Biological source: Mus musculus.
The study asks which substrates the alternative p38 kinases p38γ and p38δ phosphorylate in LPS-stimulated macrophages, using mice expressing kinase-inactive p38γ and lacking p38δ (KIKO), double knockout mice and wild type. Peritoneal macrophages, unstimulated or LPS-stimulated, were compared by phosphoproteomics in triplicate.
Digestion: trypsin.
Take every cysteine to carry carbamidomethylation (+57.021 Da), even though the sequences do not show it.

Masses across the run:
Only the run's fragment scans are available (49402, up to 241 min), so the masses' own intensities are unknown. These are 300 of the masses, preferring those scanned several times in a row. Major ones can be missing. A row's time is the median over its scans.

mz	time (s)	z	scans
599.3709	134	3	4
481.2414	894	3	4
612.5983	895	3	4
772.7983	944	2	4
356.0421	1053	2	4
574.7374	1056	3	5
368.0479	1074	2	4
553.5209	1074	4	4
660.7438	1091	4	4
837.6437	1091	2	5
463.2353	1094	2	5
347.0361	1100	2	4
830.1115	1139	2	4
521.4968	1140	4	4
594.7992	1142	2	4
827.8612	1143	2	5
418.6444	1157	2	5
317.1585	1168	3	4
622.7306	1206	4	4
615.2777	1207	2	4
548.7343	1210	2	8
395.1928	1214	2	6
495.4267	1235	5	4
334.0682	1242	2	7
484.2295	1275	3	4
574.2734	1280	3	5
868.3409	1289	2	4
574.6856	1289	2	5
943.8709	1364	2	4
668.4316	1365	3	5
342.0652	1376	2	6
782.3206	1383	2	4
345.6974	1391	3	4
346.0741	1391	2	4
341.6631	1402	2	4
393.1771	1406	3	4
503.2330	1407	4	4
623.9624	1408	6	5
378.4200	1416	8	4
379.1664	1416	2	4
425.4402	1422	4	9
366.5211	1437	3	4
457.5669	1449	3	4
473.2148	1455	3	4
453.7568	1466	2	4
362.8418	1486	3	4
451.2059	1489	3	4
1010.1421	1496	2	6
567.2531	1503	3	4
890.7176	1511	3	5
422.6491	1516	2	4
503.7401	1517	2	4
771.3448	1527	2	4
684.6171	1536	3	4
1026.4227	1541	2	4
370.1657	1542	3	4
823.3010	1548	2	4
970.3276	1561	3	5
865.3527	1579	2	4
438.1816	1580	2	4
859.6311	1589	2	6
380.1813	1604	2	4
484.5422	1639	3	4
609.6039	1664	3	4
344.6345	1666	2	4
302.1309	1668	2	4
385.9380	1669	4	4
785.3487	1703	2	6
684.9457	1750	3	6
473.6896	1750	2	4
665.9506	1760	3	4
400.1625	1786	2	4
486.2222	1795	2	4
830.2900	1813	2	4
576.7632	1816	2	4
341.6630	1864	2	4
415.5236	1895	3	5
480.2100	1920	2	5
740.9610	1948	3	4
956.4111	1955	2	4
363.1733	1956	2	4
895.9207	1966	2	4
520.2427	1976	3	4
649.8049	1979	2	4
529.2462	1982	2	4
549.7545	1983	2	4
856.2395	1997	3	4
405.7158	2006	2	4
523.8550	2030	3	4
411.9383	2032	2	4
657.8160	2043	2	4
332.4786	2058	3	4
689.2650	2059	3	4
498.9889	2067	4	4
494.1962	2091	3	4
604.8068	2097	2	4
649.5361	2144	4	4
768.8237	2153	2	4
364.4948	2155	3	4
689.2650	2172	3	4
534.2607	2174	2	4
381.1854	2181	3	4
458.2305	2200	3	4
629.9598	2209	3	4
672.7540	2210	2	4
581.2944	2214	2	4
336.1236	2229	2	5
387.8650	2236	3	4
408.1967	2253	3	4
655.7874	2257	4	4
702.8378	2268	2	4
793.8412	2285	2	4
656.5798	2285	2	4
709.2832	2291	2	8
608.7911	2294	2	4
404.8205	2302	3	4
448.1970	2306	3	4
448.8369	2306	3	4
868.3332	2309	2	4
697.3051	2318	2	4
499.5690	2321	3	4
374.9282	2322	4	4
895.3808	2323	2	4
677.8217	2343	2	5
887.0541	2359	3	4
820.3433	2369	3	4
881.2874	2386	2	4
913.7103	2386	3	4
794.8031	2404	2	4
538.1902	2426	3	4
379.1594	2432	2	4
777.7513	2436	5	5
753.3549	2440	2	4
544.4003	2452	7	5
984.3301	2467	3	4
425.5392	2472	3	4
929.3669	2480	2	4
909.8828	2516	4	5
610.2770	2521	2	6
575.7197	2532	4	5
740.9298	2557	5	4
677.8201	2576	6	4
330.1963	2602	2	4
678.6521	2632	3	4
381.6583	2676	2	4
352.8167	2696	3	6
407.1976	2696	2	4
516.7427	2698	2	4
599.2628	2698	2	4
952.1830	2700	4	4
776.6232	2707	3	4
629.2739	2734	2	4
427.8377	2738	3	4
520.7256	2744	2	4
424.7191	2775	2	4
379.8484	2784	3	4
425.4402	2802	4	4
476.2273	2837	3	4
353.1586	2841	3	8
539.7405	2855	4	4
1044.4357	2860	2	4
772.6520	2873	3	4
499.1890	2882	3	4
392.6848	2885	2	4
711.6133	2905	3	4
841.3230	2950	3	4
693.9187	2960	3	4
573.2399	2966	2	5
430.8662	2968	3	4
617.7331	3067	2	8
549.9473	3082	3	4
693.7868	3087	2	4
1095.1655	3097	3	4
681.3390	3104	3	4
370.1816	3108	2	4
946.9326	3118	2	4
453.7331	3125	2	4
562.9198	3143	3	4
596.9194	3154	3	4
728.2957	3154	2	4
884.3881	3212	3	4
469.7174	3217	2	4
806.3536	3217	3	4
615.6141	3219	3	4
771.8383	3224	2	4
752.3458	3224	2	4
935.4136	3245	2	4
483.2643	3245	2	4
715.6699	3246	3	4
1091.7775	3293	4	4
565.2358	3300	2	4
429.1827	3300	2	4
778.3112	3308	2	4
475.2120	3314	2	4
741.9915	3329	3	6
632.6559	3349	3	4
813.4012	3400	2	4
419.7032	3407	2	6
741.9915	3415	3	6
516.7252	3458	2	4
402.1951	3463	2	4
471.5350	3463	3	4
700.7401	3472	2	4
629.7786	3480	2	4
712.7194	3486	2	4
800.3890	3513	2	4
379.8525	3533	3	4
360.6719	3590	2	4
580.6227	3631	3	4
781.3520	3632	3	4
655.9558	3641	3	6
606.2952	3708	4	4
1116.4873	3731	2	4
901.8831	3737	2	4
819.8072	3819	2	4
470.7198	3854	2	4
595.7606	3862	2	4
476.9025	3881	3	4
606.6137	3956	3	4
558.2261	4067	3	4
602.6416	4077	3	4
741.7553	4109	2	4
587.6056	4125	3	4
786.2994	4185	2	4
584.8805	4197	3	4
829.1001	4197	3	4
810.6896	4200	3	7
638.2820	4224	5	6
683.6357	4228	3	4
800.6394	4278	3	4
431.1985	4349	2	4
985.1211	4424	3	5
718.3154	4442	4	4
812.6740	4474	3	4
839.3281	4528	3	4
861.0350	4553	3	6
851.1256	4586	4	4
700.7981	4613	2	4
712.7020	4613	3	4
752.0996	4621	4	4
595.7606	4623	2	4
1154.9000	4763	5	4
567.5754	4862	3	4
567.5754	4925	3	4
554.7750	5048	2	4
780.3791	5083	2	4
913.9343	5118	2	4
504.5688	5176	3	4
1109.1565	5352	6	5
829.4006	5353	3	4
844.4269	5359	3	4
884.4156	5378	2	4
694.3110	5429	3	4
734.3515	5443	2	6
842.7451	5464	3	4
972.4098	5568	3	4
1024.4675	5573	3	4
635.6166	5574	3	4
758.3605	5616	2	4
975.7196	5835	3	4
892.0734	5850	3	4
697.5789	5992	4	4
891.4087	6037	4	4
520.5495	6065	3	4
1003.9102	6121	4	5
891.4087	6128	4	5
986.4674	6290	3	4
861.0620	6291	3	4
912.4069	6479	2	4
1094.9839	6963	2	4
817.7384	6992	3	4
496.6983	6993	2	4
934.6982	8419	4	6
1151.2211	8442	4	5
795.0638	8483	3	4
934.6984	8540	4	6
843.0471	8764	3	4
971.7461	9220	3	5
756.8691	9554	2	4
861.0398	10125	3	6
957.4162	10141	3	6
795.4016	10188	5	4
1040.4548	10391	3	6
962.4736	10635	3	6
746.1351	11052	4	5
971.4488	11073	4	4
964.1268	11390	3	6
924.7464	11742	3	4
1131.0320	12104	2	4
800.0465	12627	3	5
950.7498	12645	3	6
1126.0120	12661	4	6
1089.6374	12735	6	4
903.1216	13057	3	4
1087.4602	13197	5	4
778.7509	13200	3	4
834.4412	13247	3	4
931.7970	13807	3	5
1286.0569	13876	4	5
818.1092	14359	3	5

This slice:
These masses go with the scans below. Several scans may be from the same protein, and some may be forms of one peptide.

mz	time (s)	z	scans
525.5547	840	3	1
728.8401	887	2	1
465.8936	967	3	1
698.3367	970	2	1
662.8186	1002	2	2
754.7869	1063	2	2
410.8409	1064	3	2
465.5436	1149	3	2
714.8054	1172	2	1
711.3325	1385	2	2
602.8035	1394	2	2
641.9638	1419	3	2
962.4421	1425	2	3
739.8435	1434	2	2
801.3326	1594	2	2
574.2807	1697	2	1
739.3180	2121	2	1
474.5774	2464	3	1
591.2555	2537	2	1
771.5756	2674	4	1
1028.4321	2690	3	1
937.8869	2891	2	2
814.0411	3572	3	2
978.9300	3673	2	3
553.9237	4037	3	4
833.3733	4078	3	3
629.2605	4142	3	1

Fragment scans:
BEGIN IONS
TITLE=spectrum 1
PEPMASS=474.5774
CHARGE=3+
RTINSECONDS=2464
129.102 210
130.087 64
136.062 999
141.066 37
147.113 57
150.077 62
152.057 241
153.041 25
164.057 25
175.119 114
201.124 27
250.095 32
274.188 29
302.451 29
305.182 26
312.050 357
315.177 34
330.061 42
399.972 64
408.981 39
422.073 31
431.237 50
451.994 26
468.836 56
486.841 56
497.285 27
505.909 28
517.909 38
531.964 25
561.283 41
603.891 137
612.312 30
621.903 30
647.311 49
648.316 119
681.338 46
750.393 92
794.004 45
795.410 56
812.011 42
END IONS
Labelled peaks: 147.11 y1 +K, 305.18 y3 +SA, 497.29 b5, 612.31 b6 +D, 129.10 y1-H2O, 130.09 y1-NH3, 201.12 y2-NH3, 681.34 b7-H3PO4
Plausible peptides:
#1 RPAATDS(+79.97)PKLSAK 0.90

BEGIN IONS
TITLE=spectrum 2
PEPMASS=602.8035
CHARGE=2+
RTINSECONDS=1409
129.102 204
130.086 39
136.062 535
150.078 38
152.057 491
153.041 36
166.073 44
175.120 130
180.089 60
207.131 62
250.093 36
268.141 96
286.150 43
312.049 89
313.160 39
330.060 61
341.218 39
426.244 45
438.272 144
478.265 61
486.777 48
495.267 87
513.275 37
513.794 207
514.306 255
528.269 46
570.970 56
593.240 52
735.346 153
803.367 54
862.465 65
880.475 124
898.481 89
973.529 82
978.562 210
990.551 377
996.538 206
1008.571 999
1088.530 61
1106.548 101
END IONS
Labelled peaks: 341.22 y3 +PPK, 438.27 y4 +P, 129.10 y1-H2O, 130.09 y1-NH3
Plausible peptides:
#1 T(+79.97)TKAPSTPPPK 0.25
#2 TTKAPS(+79.97)TPPPK 0.15
#3 TT(+79.97)KAPSTPPPK 0.10
#4 TTKAPST(+79.97)PPPK 0.10
The doubt is over which residue is modified.

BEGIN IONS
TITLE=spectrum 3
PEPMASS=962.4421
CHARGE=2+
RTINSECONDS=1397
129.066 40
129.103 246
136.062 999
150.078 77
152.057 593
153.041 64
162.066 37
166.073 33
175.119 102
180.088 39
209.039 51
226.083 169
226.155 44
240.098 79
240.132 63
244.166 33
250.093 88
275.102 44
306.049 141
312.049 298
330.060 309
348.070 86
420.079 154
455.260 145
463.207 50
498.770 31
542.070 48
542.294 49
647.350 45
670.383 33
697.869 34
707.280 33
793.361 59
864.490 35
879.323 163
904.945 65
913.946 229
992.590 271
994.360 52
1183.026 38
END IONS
Labelled peaks: 244.17 y2 +PK, 455.26 y5 +PGG, 542.29 y6 +S, 670.38 y7 +K, 992.59 y10 +PPK, 129.10 y1-H2O, 226.16 y2-H2O
Plausible peptides:
#1 TSEDTSSGS(+79.97)PPKKSPGGPK 0.50
#2 TSEDTSS(+79.97)GSPPKKSPGGPK 0.10
#3 TSEDTS(+79.97)SGSPPKKSPGGPK 0.10
#4 T(+79.97)SEDTSSGSPPKKSPGGPK 0.05
The doubt is over which residue is modified.

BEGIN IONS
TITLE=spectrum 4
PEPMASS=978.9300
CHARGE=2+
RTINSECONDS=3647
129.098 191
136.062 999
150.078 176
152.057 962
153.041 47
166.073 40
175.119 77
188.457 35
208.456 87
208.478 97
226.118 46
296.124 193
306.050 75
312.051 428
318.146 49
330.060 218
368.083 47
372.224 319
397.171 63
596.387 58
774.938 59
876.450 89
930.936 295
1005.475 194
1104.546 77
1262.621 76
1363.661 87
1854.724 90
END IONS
Labelled peaks: 372.22 y3 +PQK, 876.45 y8, 1005.48 y9 +E, 1104.55 y10 +V, 1262.62 y12 +SA, 1363.66 y13 +T, 368.08 b3 +AES(+79.97)
Plausible peptides:
#1 AES(+79.97)PETSAVESTQSTPQK 0.90

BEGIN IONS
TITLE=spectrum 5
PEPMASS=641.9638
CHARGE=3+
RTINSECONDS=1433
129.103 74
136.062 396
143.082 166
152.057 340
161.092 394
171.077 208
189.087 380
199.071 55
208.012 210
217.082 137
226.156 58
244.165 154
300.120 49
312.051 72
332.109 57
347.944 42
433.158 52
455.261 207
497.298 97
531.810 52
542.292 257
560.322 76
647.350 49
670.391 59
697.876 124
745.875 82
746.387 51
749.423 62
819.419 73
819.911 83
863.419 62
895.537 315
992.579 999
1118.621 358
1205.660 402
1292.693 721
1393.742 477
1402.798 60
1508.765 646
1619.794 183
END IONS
Labelled peaks: 244.17 y2 +PK, 455.26 y5 +PGG, 542.29 y6 +S, 670.39 y7 +K, 895.54 y9 +PK, 992.58 y10 +P, 189.09 b2 +TS, 433.16 b4 +ED, 129.10 y1-H2O, 226.16 y2-H2O, 1118.62 y12-H3PO4, 1205.66 y13-H3PO4, 1292.69 y14-H3PO4, 1393.74 y15-H3PO4, 1508.77 y16-H3PO4, 819.42 y17-H3PO4++, 171.08 b2-H2O, 300.12 b3-H2O, 161.09 a2, 199.07 int(SE-H2O), 217.08 int(SE), 332.11 int(SED)
Plausible peptides:
#1 TSEDTSSGS(+79.97)PPKKSPGGPK 0.95

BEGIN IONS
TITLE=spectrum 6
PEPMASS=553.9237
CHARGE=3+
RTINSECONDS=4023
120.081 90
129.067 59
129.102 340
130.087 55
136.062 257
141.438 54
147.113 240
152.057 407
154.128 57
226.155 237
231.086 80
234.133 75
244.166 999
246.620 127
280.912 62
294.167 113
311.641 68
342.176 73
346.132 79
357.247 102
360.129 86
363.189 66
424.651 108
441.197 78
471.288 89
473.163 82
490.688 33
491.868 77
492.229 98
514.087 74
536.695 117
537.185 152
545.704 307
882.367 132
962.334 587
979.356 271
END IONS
Labelled peaks: 147.11 y1 +K, 244.17 y2 +P, 357.25 y3 +L, 471.29 y4 +N, 294.17 b2 +HR, 231.09 b3++ +S(+79.97), 360.13 b5++ +EE, 424.65 b6++ +E, 962.33 b7 +N, 545.70 b8++ +Q, 129.10 y1-H2O, 130.09 y1-NH3, 226.16 y2-H2O, 363.19 b3-H3PO4, 492.23 b4-H3PO4, 246.62 b4-H3PO4++, 473.16 b7-NH3++, 536.70 b8-H2O++, 537.19 b8-NH3++, 342.18 int(NQV)
Plausible peptides:
#1 HRS(+79.97)EEENQVNLPK 0.99

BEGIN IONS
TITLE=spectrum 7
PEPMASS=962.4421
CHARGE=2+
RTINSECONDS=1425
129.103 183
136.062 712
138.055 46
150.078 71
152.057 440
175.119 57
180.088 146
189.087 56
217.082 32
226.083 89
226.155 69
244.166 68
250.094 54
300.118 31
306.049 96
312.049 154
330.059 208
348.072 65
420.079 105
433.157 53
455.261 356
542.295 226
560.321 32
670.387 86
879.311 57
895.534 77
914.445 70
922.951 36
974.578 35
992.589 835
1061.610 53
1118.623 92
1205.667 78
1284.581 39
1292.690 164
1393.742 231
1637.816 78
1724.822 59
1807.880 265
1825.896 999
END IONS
Same neutral mass as scan 5, at another charge and at about the same time. Shared peaks include scan 5's b2, b4, y2, y5, y6, y7, y9 and y10.
Labelled peaks: 244.17 y2 +PK, 455.26 y5 +PGG, 542.30 y6 +S, 670.39 y7 +K, 895.53 y9 +PK, 992.59 y10 +P, 189.09 b2 +TS, 433.16 b4 +ED, 129.10 y1-H2O, 226.16 y2-H2O, 974.58 y10-H2O, 1061.61 y11-H3PO4, 1118.62 y12-H3PO4, 1205.67 y13-H3PO4, 1292.69 y14-H3PO4, 1393.74 y15-H3PO4, 1637.82 y17-H3PO4, 300.12 b3-H2O
Plausible peptides:
#1 TSEDTSSGS(+79.97)PPKKSPGGPK 0.95

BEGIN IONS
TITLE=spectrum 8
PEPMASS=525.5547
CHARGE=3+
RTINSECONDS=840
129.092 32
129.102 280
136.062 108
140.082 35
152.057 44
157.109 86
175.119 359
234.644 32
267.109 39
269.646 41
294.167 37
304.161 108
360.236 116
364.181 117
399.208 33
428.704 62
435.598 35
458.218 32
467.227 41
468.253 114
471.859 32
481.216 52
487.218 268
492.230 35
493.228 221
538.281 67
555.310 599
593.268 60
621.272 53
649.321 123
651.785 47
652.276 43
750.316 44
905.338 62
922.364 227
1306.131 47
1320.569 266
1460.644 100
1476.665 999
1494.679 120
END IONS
Labelled peaks: 175.12 y1 +R, 234.64 y3++ +HR, 555.31 y4 +S, 364.18 y6++ +GD, 428.70 y7++ +E, 493.23 y8++ +E, 294.17 b2 +RH, 157.11 y1-H2O, 538.28 y4-NH3, 269.65 y4-NH3++, 1320.57 y11-H3PO4, 492.23 b4-H3PO4, 621.27 b5-H3PO4, 750.32 b6-H3PO4, 922.36 b8-H3PO4, 651.79 b11-H3PO4++, 267.11 int(HE)
Plausible peptides:
#1 RHES(+79.97)EEGDSHRR 0.99

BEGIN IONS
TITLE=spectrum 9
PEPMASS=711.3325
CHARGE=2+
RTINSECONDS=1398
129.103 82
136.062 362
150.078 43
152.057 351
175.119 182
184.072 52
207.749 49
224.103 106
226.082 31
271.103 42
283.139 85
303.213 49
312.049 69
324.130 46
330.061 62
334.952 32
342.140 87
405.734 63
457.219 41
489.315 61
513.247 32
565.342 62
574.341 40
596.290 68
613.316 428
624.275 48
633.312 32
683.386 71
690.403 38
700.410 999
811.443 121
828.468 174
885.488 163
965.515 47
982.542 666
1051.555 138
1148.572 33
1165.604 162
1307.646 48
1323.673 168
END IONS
Labelled peaks: 175.12 y1 +R, 303.21 y2 +K, 489.32 y4 +SV, 700.41 y6 +PN, 828.47 y7 +Q, 885.49 y8 +G, 982.54 y9 +P, 624.28 b12++, 683.39 y6-NH3, 811.44 y7-NH3, 405.73 y7-H2O++, 965.52 y9-NH3, 1051.56 y10-H3PO4, 1165.60 y11-H3PO4, 342.14 b4-H3PO4, 283.14 int(PGQ)
Plausible peptides:
#1 ASNS(+79.97)PGQPNSVKR 0.95

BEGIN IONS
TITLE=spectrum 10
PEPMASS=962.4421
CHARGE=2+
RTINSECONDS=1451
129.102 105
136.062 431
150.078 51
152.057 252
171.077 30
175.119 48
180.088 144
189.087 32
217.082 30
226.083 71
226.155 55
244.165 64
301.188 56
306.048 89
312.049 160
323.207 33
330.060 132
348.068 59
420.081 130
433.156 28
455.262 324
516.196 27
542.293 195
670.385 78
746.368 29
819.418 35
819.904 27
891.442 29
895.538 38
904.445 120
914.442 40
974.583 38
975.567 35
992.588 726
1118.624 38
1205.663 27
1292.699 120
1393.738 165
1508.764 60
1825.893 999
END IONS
The same precursor as scan 7 and at about the same time. The peaks in common include scan 7's b2, b4, y2, y5, y6, y7, y9 and y10.
Labelled peaks: 244.17 y2 +PK, 301.19 y3 +G, 455.26 y5 +PG, 542.29 y6 +S, 670.39 y7 +K, 895.54 y9 +PK, 992.59 y10 +P, 746.37 y15++, 189.09 b2 +TS, 433.16 b4 +ED, 129.10 y1-H2O, 226.16 y2-H2O, 974.58 y10-H2O, 975.57 y10-NH3, 1118.62 y12-H3PO4, 1205.66 y13-H3PO4, 1292.70 y14-H3PO4, 1393.74 y15-H3PO4, 1508.76 y16-H3PO4, 819.42 y17-H3PO4++, 171.08 b2-H2O, 516.20 b5-H2O, 217.08 int(SE), 323.21 int(PPK)
Plausible peptides:
#1 TSEDTSSGS(+79.97)PPKKSPGGPK 0.80
#2 TSEDTSS(+79.97)GSPPKKSPGGPK 0.15
The doubt is over which residue is modified.

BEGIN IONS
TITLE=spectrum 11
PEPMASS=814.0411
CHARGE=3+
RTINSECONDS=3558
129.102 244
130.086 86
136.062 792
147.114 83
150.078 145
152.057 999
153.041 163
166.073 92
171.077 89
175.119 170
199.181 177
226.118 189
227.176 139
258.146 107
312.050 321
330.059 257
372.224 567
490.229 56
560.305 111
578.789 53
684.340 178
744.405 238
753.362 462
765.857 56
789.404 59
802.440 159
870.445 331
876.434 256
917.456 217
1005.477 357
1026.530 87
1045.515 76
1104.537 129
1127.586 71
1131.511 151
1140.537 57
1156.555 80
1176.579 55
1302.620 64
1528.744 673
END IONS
Relative to scan 4, the neutral mass is about 483.26 Da heavier. Recurring here: that scan's y3, y8, y9 and y10.
Labelled peaks: 147.11 y1 +K, 372.22 y3 +PQ, 560.31 y5 +ST, 789.40 y7 +TQ, 876.43 y8 +S, 1005.48 y9 +E, 1104.54 y10 +V, 684.34 b6, 129.10 y1-H2O, 130.09 y1-NH3, 258.15 y2-NH3, 753.36 b7-H3PO4, 490.23 b9-H3PO4++
Plausible peptides:
#1 AQQRAES(+79.97)PETSAVESTQSTPQK 0.90

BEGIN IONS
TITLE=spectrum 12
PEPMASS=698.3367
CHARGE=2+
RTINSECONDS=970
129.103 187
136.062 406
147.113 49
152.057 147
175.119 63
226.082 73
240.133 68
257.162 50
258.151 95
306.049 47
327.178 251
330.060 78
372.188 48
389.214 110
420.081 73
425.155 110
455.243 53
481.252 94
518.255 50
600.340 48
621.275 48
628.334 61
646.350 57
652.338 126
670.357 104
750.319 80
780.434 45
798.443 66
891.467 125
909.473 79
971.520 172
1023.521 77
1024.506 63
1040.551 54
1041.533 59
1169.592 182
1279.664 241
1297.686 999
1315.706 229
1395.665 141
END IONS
Labelled peaks: 147.11 y1 +K, 389.21 y3 +NQ, 518.26 y4 +E, 646.35 y5 +K, 971.52 y8 +PVE, 258.15 b2 +TR, 425.16 b3 +S(+79.97), 621.28 b5 +PV, 750.32 b6 +E, 129.10 y1-H2O, 257.16 y2-H2O, 372.19 y3-NH3, 628.33 y5-H2O, 1040.55 y9-H3PO4, 327.18 b3-H3PO4, 652.34 b6-H3PO4, 780.43 b7-H3PO4, 909.47 b8-H3PO4, 455.24 b8-H3PO4++, 1023.52 b9-H3PO4, 1395.67 prec
Plausible peptides:
#1 TRS(+79.97)PVEKENQK 0.98

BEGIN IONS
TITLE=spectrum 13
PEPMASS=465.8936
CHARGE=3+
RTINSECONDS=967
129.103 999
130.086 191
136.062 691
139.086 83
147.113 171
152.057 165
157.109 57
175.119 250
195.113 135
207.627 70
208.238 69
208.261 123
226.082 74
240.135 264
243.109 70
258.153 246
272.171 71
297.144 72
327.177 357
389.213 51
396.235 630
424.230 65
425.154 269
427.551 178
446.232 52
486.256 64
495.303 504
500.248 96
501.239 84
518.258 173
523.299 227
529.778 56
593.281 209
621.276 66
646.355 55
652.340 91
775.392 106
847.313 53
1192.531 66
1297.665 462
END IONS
The same neutral mass as scan 12, at another charge and at about the same time. Shared peaks include scan 12's b2, b3, b5, y1, y3, y4 and y5.
Labelled peaks: 147.11 y1 +K, 389.21 y3 +NQ, 195.11 y3++, 518.26 y4 +E, 646.36 y5 +K, 775.39 y6 +E, 486.26 y8++ +PV, 258.15 b2 +TR, 425.15 b3 +S(+79.97), 621.28 b5 +PV, 129.10 y1-H2O, 130.09 y1-NH3, 500.25 y4-H2O, 327.18 b3-H3PO4, 424.23 b4-H3PO4, 523.30 b5-H3PO4, 652.34 b6-H3PO4, 593.28 a5
Plausible peptides:
#1 TRS(+79.97)PVEKENQK 0.95

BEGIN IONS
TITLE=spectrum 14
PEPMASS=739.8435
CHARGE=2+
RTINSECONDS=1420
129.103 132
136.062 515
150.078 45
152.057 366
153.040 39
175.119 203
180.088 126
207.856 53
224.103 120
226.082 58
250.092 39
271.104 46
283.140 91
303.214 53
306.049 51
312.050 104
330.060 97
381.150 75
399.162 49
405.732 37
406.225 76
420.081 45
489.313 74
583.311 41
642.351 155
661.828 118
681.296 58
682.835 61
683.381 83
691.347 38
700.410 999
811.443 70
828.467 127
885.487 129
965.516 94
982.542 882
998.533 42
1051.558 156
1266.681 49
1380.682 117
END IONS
Against scan 9, this peptide measures about 57.02 Da heavier. Shared peaks include scan 9's y1, y2, y4, y6, y7, y8 and y9.
Labelled peaks: 175.12 y1 +R, 303.21 y2 +K, 489.31 y4 +SV, 700.41 y6 +PN, 828.47 y7 +Q, 885.49 y8 +G, 982.54 y9 +P, 683.38 y6-NH3, 811.44 y7-NH3, 405.73 y7-H2O++, 406.23 y7-NH3++, 965.52 y9-NH3, 1051.56 y10-H3PO4, 583.31 y11-H3PO4++, 399.16 b5-H3PO4, 681.30 b8-H3PO4, 283.14 int(PGQ)
Plausible peptides:
#1 GASNS(+79.97)PGQPNSVKR 0.98

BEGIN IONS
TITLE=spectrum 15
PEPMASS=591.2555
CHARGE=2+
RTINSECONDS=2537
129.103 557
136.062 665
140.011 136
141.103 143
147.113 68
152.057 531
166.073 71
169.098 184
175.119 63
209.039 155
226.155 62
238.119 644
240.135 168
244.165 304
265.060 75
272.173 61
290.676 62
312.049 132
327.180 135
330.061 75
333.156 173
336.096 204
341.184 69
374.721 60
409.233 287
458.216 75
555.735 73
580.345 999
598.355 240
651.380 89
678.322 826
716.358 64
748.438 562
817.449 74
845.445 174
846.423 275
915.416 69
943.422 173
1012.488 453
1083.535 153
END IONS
Labelled peaks: 147.11 y1 +K, 244.17 y2 +P, 678.32 y6, 555.74 y10++, 169.10 b2 +AP, 336.10 b3 +S(+79.97), 129.10 y1-H2O, 226.16 y2-H2O, 580.35 y6-H3PO4, 290.68 y6-H3PO4++, 651.38 y7-H3PO4, 748.44 y8-H3PO4, 374.72 y8-H3PO4++, 458.22 y9-H3PO4++, 1012.49 y10-H3PO4, 238.12 b3-H3PO4, 141.10 a2, 240.14 int(APA), 265.06 int(PS(+79.97))
Plausible peptides:
#1 APS(+79.97)PAPAVS(+79.97)PK 0.99

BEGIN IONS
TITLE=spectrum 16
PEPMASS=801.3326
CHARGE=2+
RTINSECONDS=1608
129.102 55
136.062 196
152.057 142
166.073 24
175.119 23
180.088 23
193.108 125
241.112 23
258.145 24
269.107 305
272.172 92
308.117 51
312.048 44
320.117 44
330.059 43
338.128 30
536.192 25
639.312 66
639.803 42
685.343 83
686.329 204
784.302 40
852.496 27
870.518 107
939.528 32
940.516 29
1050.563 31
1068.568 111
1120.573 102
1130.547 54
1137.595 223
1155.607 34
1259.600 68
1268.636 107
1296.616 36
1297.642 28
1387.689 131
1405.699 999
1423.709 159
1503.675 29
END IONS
Labelled peaks: 870.52 y7, 269.11 b2 +HM, 129.10 y1-H2O, 258.15 y2-H2O, 852.50 y7-H2O, 939.53 y8-H3PO4, 1068.57 y9-H3PO4, 338.13 b3-H3PO4, 241.11 a2
Plausible peptides:
#1 HMS(+79.97)ES(+79.97)PNRKVEK 0.90

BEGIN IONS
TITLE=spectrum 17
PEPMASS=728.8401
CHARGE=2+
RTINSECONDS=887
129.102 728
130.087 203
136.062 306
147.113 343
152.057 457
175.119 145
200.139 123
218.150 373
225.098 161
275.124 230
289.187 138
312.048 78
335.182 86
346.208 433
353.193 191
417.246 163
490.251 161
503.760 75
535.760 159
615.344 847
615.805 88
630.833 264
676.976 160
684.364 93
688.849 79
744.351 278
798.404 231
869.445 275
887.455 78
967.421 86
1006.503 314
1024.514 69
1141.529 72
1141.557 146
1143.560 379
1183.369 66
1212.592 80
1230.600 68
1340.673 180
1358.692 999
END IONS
Labelled peaks: 147.11 y1 +K, 218.15 y2 +A, 289.19 y3 +A, 346.21 y4 +G, 417.25 y5 +A, 615.34 y7 +PT, 967.42 y10 +ANS(+79.97), 353.19 b3 +KSH, 490.25 b4 +H, 129.10 y1-H2O, 130.09 y1-NH3, 200.14 y2-H2O, 684.36 y8-H3PO4, 798.40 y9-H3PO4, 869.45 y10-H3PO4, 1006.50 y11-H3PO4, 503.76 y11-H3PO4++, 1143.56 y12-H3PO4, 1230.60 y13-H3PO4, 615.81 y13-H3PO4++, 335.18 b3-H2O, 744.35 b7-H3PO4, 535.76 b11-H3PO4++, 1141.56 b12-H3PO4, 1212.59 b13-H3PO4, 225.10 int(SH), 275.12 int(HH)
Plausible peptides:
#1 KSHHANS(+79.97)PTAGAAK 0.99

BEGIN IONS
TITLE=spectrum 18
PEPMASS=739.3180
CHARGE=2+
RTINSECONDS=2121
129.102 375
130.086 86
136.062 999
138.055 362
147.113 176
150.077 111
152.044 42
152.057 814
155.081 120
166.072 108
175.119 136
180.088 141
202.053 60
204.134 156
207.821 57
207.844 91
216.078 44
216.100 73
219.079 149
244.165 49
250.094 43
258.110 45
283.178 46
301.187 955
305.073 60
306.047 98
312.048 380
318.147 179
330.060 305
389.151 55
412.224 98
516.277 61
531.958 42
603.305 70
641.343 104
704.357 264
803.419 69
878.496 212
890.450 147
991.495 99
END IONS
Labelled peaks: 147.11 y1 +K, 204.13 y2 +G, 301.19 y3 +P, 516.28 y5 +SQ, 603.31 y6 +S, 704.36 y7 +T, 803.42 y8 +V, 890.45 y9 +S, 991.50 y10 +T, 219.08 b2 +AM(+15.99), 129.10 y1-H2O, 130.09 y1-NH3, 283.18 y3-H2O, 412.22 y4-NH3, 155.08 b2-CH4SO, 389.15 b4-H3PO4
Plausible peptides:
#1 AM(+15.99)S(+79.97)TTSVTSSQPGK 0.65
#2 AM(+15.99)ST(+79.97)TSVTSSQPGK 0.30
The doubt is over which residue is modified.

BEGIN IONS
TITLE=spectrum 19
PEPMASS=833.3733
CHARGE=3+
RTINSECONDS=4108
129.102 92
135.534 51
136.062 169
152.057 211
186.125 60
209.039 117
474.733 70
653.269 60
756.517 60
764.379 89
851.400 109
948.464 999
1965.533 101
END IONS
Labelled peaks: 764.38 y8, 851.40 y9 +S, 948.46 y10 +P, 474.73 y10++, 186.13 b2 +GK, 129.10 y1-H2O
Plausible peptides:
#1 GKSS(+79.97)PKENPDDSEVPSSSGIDSAK 0.40
#2 GKS(+79.97)SPKENPDDSEVPSSSGIDSAK 0.10
#3 GKSSPKENPDDS(+79.97)EVPSSSGIDSAK 0.10
The doubt is over which residue is modified.

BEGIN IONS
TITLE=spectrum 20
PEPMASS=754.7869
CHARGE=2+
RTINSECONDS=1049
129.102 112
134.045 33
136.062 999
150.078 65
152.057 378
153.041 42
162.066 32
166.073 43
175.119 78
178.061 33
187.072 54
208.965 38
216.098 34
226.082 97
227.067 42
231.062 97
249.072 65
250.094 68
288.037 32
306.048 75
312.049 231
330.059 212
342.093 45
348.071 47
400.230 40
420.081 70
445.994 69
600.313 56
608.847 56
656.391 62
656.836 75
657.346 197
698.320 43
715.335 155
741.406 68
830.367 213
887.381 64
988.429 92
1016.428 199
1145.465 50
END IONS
Labelled peaks: 134.05 y1 +D, 249.07 y2 +D, 400.23 b3 +KRD, 600.31 b5 +AE, 715.34 b6 +D, 830.37 b7 +D, 887.38 b8 +G, 1016.43 b9 +E, 1145.47 b10 +E, 231.06 y2-H2O, 698.32 b6-NH3, 988.43 a9
Plausible peptides:
#1 KRDAEDDGEEDDD 0.99

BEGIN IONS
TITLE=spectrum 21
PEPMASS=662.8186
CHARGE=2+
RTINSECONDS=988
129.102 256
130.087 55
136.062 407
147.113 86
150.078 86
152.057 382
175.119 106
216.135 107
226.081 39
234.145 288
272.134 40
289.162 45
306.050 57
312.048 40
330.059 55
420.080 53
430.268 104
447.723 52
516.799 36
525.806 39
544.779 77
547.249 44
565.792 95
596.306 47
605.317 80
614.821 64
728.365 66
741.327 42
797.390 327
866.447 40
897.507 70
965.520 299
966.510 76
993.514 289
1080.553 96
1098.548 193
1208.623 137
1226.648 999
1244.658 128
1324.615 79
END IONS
Labelled peaks: 147.11 y1 +K, 234.15 y2 +S, 430.27 y4 +PV, 728.37 b6, 129.10 y1-H2O, 130.09 y1-NH3, 216.14 y2-H2O, 1098.55 y10-H3PO4, 797.39 b7-H3PO4, 447.72 b8-H3PO4++, 993.51 b9-H3PO4, 1080.55 b10-H3PO4
Plausible peptides:
#1 KADREQS(+79.97)PVSK 0.99

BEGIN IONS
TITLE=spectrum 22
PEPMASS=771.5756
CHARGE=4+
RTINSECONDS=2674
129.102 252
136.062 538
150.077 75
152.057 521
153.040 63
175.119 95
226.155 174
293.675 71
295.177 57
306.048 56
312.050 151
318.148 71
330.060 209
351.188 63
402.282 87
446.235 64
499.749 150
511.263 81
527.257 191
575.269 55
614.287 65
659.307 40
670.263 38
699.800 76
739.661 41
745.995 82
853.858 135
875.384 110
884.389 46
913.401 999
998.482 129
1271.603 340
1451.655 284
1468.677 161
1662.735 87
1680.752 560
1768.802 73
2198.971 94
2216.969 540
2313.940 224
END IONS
Labelled peaks: 175.12 y1 +R, 293.68 y5++, 351.19 y6++ +D, 1271.60 y11, 527.26 b5, 614.29 b6 +S, 913.40 b9 +PSD, 1468.68 y13-H3PO4, 1680.75 y15-H3PO4
Plausible peptides:
#1 SRPADSPSDPKS(+79.97)PDQS(+79.97)PTEQDDRTPGR 0.85

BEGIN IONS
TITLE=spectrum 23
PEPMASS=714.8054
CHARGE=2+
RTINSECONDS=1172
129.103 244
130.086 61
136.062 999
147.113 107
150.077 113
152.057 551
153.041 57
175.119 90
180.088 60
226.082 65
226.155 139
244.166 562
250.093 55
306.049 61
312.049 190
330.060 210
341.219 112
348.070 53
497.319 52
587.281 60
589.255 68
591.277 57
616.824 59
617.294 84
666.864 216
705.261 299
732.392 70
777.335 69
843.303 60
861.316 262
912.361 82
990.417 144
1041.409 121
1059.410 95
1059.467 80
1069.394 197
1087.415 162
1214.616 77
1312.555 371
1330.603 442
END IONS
Labelled peaks: 147.11 y1 +K, 244.17 y2 +P, 341.22 y3 +P, 589.26 b5, 777.34 b7 +TS, 129.10 y1-H2O, 130.09 y1-NH3, 226.16 y2-H2O, 990.42 b10-H3PO4
Plausible peptides:
#1 RTSEDTSSGS(+79.97)PPK 0.65
#2 RTSEDTSS(+79.97)GSPPK 0.20
The doubt is over which residue is modified.

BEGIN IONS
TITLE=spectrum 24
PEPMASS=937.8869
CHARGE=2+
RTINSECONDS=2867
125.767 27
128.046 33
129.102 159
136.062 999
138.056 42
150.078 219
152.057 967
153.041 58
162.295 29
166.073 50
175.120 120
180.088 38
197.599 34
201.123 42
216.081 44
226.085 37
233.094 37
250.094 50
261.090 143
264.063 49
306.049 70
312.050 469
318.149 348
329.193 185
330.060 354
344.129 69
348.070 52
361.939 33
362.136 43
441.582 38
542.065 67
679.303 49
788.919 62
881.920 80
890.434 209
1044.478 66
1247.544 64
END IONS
Labelled peaks: 175.12 y1 +R, 329.19 y3 +PG, 261.09 b2 +ME, 362.14 b3 +T, 1044.48 y11-H3PO4, 344.13 b3-H2O, 233.09 a2
Plausible peptides:
#1 METVSNASSSSNPSS(+79.97)PGR 0.55
#2 METVSNASSSSNPS(+79.97)SPGR 0.10
#3 METVSNASSSS(+79.97)NPSSPGR 0.05
#4 METVSNAS(+79.97)SSSNPSSPGR 0.05
The doubt is over which residue is modified.

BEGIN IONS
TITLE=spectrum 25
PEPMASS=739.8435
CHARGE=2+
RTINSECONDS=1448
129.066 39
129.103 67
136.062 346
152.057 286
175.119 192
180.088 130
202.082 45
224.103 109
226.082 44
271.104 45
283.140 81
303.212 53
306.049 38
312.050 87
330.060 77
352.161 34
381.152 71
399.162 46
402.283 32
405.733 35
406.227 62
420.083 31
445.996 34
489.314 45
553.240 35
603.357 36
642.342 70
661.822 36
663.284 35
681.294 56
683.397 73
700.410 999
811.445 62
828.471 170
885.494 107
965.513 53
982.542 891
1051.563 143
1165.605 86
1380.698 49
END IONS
The same precursor as scan 14 and at about the same time. The peaks in common include that scan's y1, y2, y4, y6, y7, y8 and y9.
Labelled peaks: 175.12 y1 +R, 303.21 y2 +K, 402.28 y3 +V, 489.31 y4 +S, 603.36 y5 +N, 700.41 y6 +P, 828.47 y7 +Q, 885.49 y8 +G, 982.54 y9 +P, 129.07 b2 +GA, 811.45 y7-NH3, 405.73 y7-H2O++, 406.23 y7-NH3++, 965.51 y9-NH3, 1051.56 y10-H3PO4, 1165.61 y11-H3PO4, 399.16 b5-H3PO4, 553.24 b7-H3PO4, 681.29 b8-H3PO4, 202.08 int(SN), 283.14 int(PGQ)
Plausible peptides:
#1 GASNS(+79.97)PGQPNSVKR 0.98

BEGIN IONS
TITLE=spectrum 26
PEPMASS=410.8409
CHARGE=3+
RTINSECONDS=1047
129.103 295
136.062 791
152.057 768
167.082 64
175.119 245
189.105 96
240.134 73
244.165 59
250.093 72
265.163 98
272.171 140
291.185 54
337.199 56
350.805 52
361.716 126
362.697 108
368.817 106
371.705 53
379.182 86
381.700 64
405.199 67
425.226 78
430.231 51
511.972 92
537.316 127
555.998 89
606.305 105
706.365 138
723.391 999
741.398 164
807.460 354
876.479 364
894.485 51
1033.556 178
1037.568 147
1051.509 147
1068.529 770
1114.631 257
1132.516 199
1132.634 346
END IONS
Labelled peaks: nothing assigned
Plausible peptides: no reliable match

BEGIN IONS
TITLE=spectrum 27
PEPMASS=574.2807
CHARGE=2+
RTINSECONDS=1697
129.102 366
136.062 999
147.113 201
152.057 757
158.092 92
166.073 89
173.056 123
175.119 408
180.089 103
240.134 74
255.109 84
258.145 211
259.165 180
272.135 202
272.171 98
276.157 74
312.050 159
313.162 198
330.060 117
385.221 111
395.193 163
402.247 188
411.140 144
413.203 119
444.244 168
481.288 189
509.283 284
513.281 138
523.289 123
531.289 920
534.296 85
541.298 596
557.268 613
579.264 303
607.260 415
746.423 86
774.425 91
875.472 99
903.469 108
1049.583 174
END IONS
Labelled peaks: 147.11 y1 +K, 276.16 y2 +E, 444.24 y4 +PA, 541.30 y5 +P, 411.14 b3 +SRS(+79.97), 607.26 b5 +PV, 129.10 y1-H2O, 258.15 y2-H2O, 523.29 y5-H2O, 313.16 b3-H3PO4, 509.28 b5-H3PO4, 774.43 b8-H3PO4, 903.47 b9-H3PO4, 579.26 a5, 395.19 int(PPAE)
Plausible peptides:
#1 SRS(+79.97)PVPPAEK 0.75
#2 S(+79.97)RSPVPPAEK 0.20
The doubt is over which residue is modified.

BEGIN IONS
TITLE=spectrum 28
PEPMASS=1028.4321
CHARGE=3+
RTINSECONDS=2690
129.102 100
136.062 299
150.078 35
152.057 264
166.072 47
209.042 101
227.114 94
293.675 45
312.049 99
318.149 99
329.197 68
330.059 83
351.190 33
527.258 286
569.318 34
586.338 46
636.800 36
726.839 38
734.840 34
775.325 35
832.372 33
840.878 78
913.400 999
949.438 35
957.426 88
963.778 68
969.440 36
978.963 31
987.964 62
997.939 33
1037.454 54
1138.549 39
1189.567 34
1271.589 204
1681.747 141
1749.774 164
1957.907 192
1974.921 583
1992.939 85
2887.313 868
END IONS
Same neutral mass as scan 22, at another charge and at about the same time. The peaks in common include scan 22's b5, b9, y5++, y6++ and y11.
Labelled peaks: 329.20 y3 +PGR, 586.34 y5 +RT, 293.68 y5++, 351.19 y6++ +D, 1271.59 y11, 527.26 b5, 913.40 b9, 1138.55 b11 +PK, 569.32 y5-NH3, 734.84 y13-H3PO4++, 775.33 y13-NH3++, 840.88 y15-H3PO4++, 227.11 b2-NH3
Plausible peptides:
#1 SRPADSPSDPKS(+79.97)PDQS(+79.97)PTEQDDRTPGR 0.85

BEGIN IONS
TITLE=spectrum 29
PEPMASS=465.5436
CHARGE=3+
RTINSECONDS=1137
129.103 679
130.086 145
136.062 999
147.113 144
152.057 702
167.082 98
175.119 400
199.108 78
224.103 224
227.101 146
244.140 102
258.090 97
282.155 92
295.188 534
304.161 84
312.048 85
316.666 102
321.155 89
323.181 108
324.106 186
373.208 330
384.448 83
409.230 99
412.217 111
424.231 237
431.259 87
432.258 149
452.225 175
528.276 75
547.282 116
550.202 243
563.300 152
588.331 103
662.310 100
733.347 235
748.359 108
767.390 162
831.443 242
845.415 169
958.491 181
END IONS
Labelled peaks: 147.11 y1 +K, 373.21 y3 +PE, 588.33 y5 +SK, 748.36 y6 +C, 845.42 y7 +P, 324.11 b2 +RS(+79.97), 550.20 b4 +PE, 129.10 y1-H2O, 130.09 y1-NH3, 323.18 b3-H3PO4, 452.23 b4-H3PO4
Plausible peptides:
#1 RS(+79.97)PEPCSKPEK 0.99

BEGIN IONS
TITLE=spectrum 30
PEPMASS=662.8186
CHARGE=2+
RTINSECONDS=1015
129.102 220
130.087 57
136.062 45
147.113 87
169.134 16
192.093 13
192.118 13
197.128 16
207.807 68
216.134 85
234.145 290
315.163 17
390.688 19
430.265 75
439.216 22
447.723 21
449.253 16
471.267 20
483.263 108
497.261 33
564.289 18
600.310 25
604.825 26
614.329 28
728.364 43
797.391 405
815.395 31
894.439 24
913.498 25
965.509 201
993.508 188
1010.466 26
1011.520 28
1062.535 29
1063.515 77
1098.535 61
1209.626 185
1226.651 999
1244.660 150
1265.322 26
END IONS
The same precursor as scan 21 and at about the same time. The peaks in common include scan 21's b6, y1, y2 and y4.
Labelled peaks: 147.11 y1 +K, 234.15 y2 +S, 430.27 y4 +PV, 1010.47 y8, 315.16 b3 +KAD, 471.27 b4 +R, 600.31 b5 +E, 728.36 b6 +Q, 129.10 y1-H2O, 130.09 y1-NH3, 216.13 y2-H2O, 797.39 b7-H3PO4, 894.44 b8-H3PO4, 447.72 b8-H3PO4++, 993.51 b9-H3PO4, 497.26 b9-H3PO4++
Plausible peptides:
#1 KADREQS(+79.97)PVSK 0.99

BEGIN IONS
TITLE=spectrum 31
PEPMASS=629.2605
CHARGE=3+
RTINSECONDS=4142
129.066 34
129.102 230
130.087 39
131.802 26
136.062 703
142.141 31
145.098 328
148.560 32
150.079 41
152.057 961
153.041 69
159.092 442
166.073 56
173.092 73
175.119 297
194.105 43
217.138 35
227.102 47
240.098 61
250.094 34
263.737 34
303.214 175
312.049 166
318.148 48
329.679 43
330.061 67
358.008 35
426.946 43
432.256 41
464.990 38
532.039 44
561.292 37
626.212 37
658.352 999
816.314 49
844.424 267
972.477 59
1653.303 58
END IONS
Labelled peaks: 175.12 y1 +R, 303.21 y2 +K, 432.26 y3 +E, 561.29 y4 +E, 658.35 y5 +P, 329.68 y5++, 844.42 y6 +W, 972.48 y7 +Q, 173.09 b2 +TA, 145.10 a2, 227.10 int(PE), 159.09 immonium W
Plausible peptides:
#1 TAS(+79.97)DSDEQQWPEEKR 0.60
#2 TASDS(+79.97)DEQQWPEEKR 0.35
The doubt is over which residue is modified.

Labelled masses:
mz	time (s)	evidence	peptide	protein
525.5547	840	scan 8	RHES(+79.97)EEGDSHRR	Fip1l1
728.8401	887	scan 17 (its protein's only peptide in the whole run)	KSHHANS(+79.97)PTAGAAK	Mapre2 (rests on one peptide)
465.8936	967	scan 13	TRS(+79.97)PVEKENQK	Ppig
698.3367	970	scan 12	TRS(+79.97)PVEKENQK	Ppig
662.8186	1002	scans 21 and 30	KADREQS(+79.97)PVSK	Ppig
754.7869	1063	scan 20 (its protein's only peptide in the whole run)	KRDAEDDGEEDDD	Anp32e (rests on one peptide)
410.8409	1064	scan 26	unknown	-
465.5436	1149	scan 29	RS(+79.97)PEPCSKPEK	Mllt1
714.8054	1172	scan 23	RTSEDTSSGS(+79.97)PPK (site uncertain)	Api5
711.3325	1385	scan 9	ASNS(+79.97)PGQPNSVKR	Rbm25
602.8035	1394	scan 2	T(+79.97)TKAPSTPPPK (only a guess)	Scaf1, if the peptide is right
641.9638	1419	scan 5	TSEDTSSGS(+79.97)PPKKSPGGPK	Api5
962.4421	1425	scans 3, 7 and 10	TSEDTSSGS(+79.97)PPKKSPGGPK	Api5
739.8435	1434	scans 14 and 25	GASNS(+79.97)PGQPNSVKR	Rbm25
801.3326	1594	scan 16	HMS(+79.97)ES(+79.97)PNRKVEK	Ppig
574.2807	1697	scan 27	SRS(+79.97)PVPPAEK (site uncertain)	Ncor2
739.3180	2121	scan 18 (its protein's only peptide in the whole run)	AM(+15.99)S(+79.97)TTSVTSSQPGK (site uncertain)	Dbnl (rests on one peptide)
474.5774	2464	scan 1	RPAATDS(+79.97)PKLSAK	Mllt1
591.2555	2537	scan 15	APS(+79.97)PAPAVS(+79.97)PK	Scaf1
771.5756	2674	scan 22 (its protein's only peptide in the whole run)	SRPADSPSDPKS(+79.97)PDQS(+79.97)PTEQDDRTPGR	Fmn1 (rests on one peptide)
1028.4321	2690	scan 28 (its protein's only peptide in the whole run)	SRPADSPSDPKS(+79.97)PDQS(+79.97)PTEQDDRTPGR	Fmn1 (rests on one peptide)
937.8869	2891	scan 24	METVSNASSSSNPSS(+79.97)PGR (uncertain)	Pds5b, if the peptide is right
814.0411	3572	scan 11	AQQRAES(+79.97)PETSAVESTQSTPQK	Pds5b
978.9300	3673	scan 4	AES(+79.97)PETSAVESTQSTPQK	Pds5b
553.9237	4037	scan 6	HRS(+79.97)EEENQVNLPK	Gch1
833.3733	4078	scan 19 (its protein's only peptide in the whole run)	GKSS(+79.97)PKENPDDSEVPSSSGIDSAK (only a guess)	Gtf3c3, if the peptide is right (rests on one peptide)
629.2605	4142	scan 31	TAS(+79.97)DSDEQQWPEEKR (site uncertain)	Pds5b

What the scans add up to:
- Scans 1 and 29: 2 peptides of Btk-PH-domain binding protein (Mllt1, Q9ERL0). These scans cover residues 278-290 and 462-472 of its 547 residues.
- Scans 4, 11 and 31: 3 peptides of Sister chromatid cohesion protein PDS5 homolog B (Pds5b, Q4VA53). These scans cover residues 1253-1267 and 1350-1371 of its 1446 residues. Scan 24 may belong here too.
- Scans 5, 7, 10 and 23: 2 peptides of Apoptosis inhibitor 5 (Api5, O35841). These scans cover residues 455-474 of its 504 residues. Scan 3 may belong here too.
- Scans 9, 14 and 25: 2 peptides of RNA-binding protein 25 (Rbm25, B2RY56). These scans cover residues 668-681 of its 838 residues.
- Scans 12, 13, 16, 21 and 30: 3 peptides of Peptidyl-prolyl cis-trans isomerase G (Ppig, A2AR02). These scans cover residues 409-420, 679-689 and 712-722 of its 752 residues.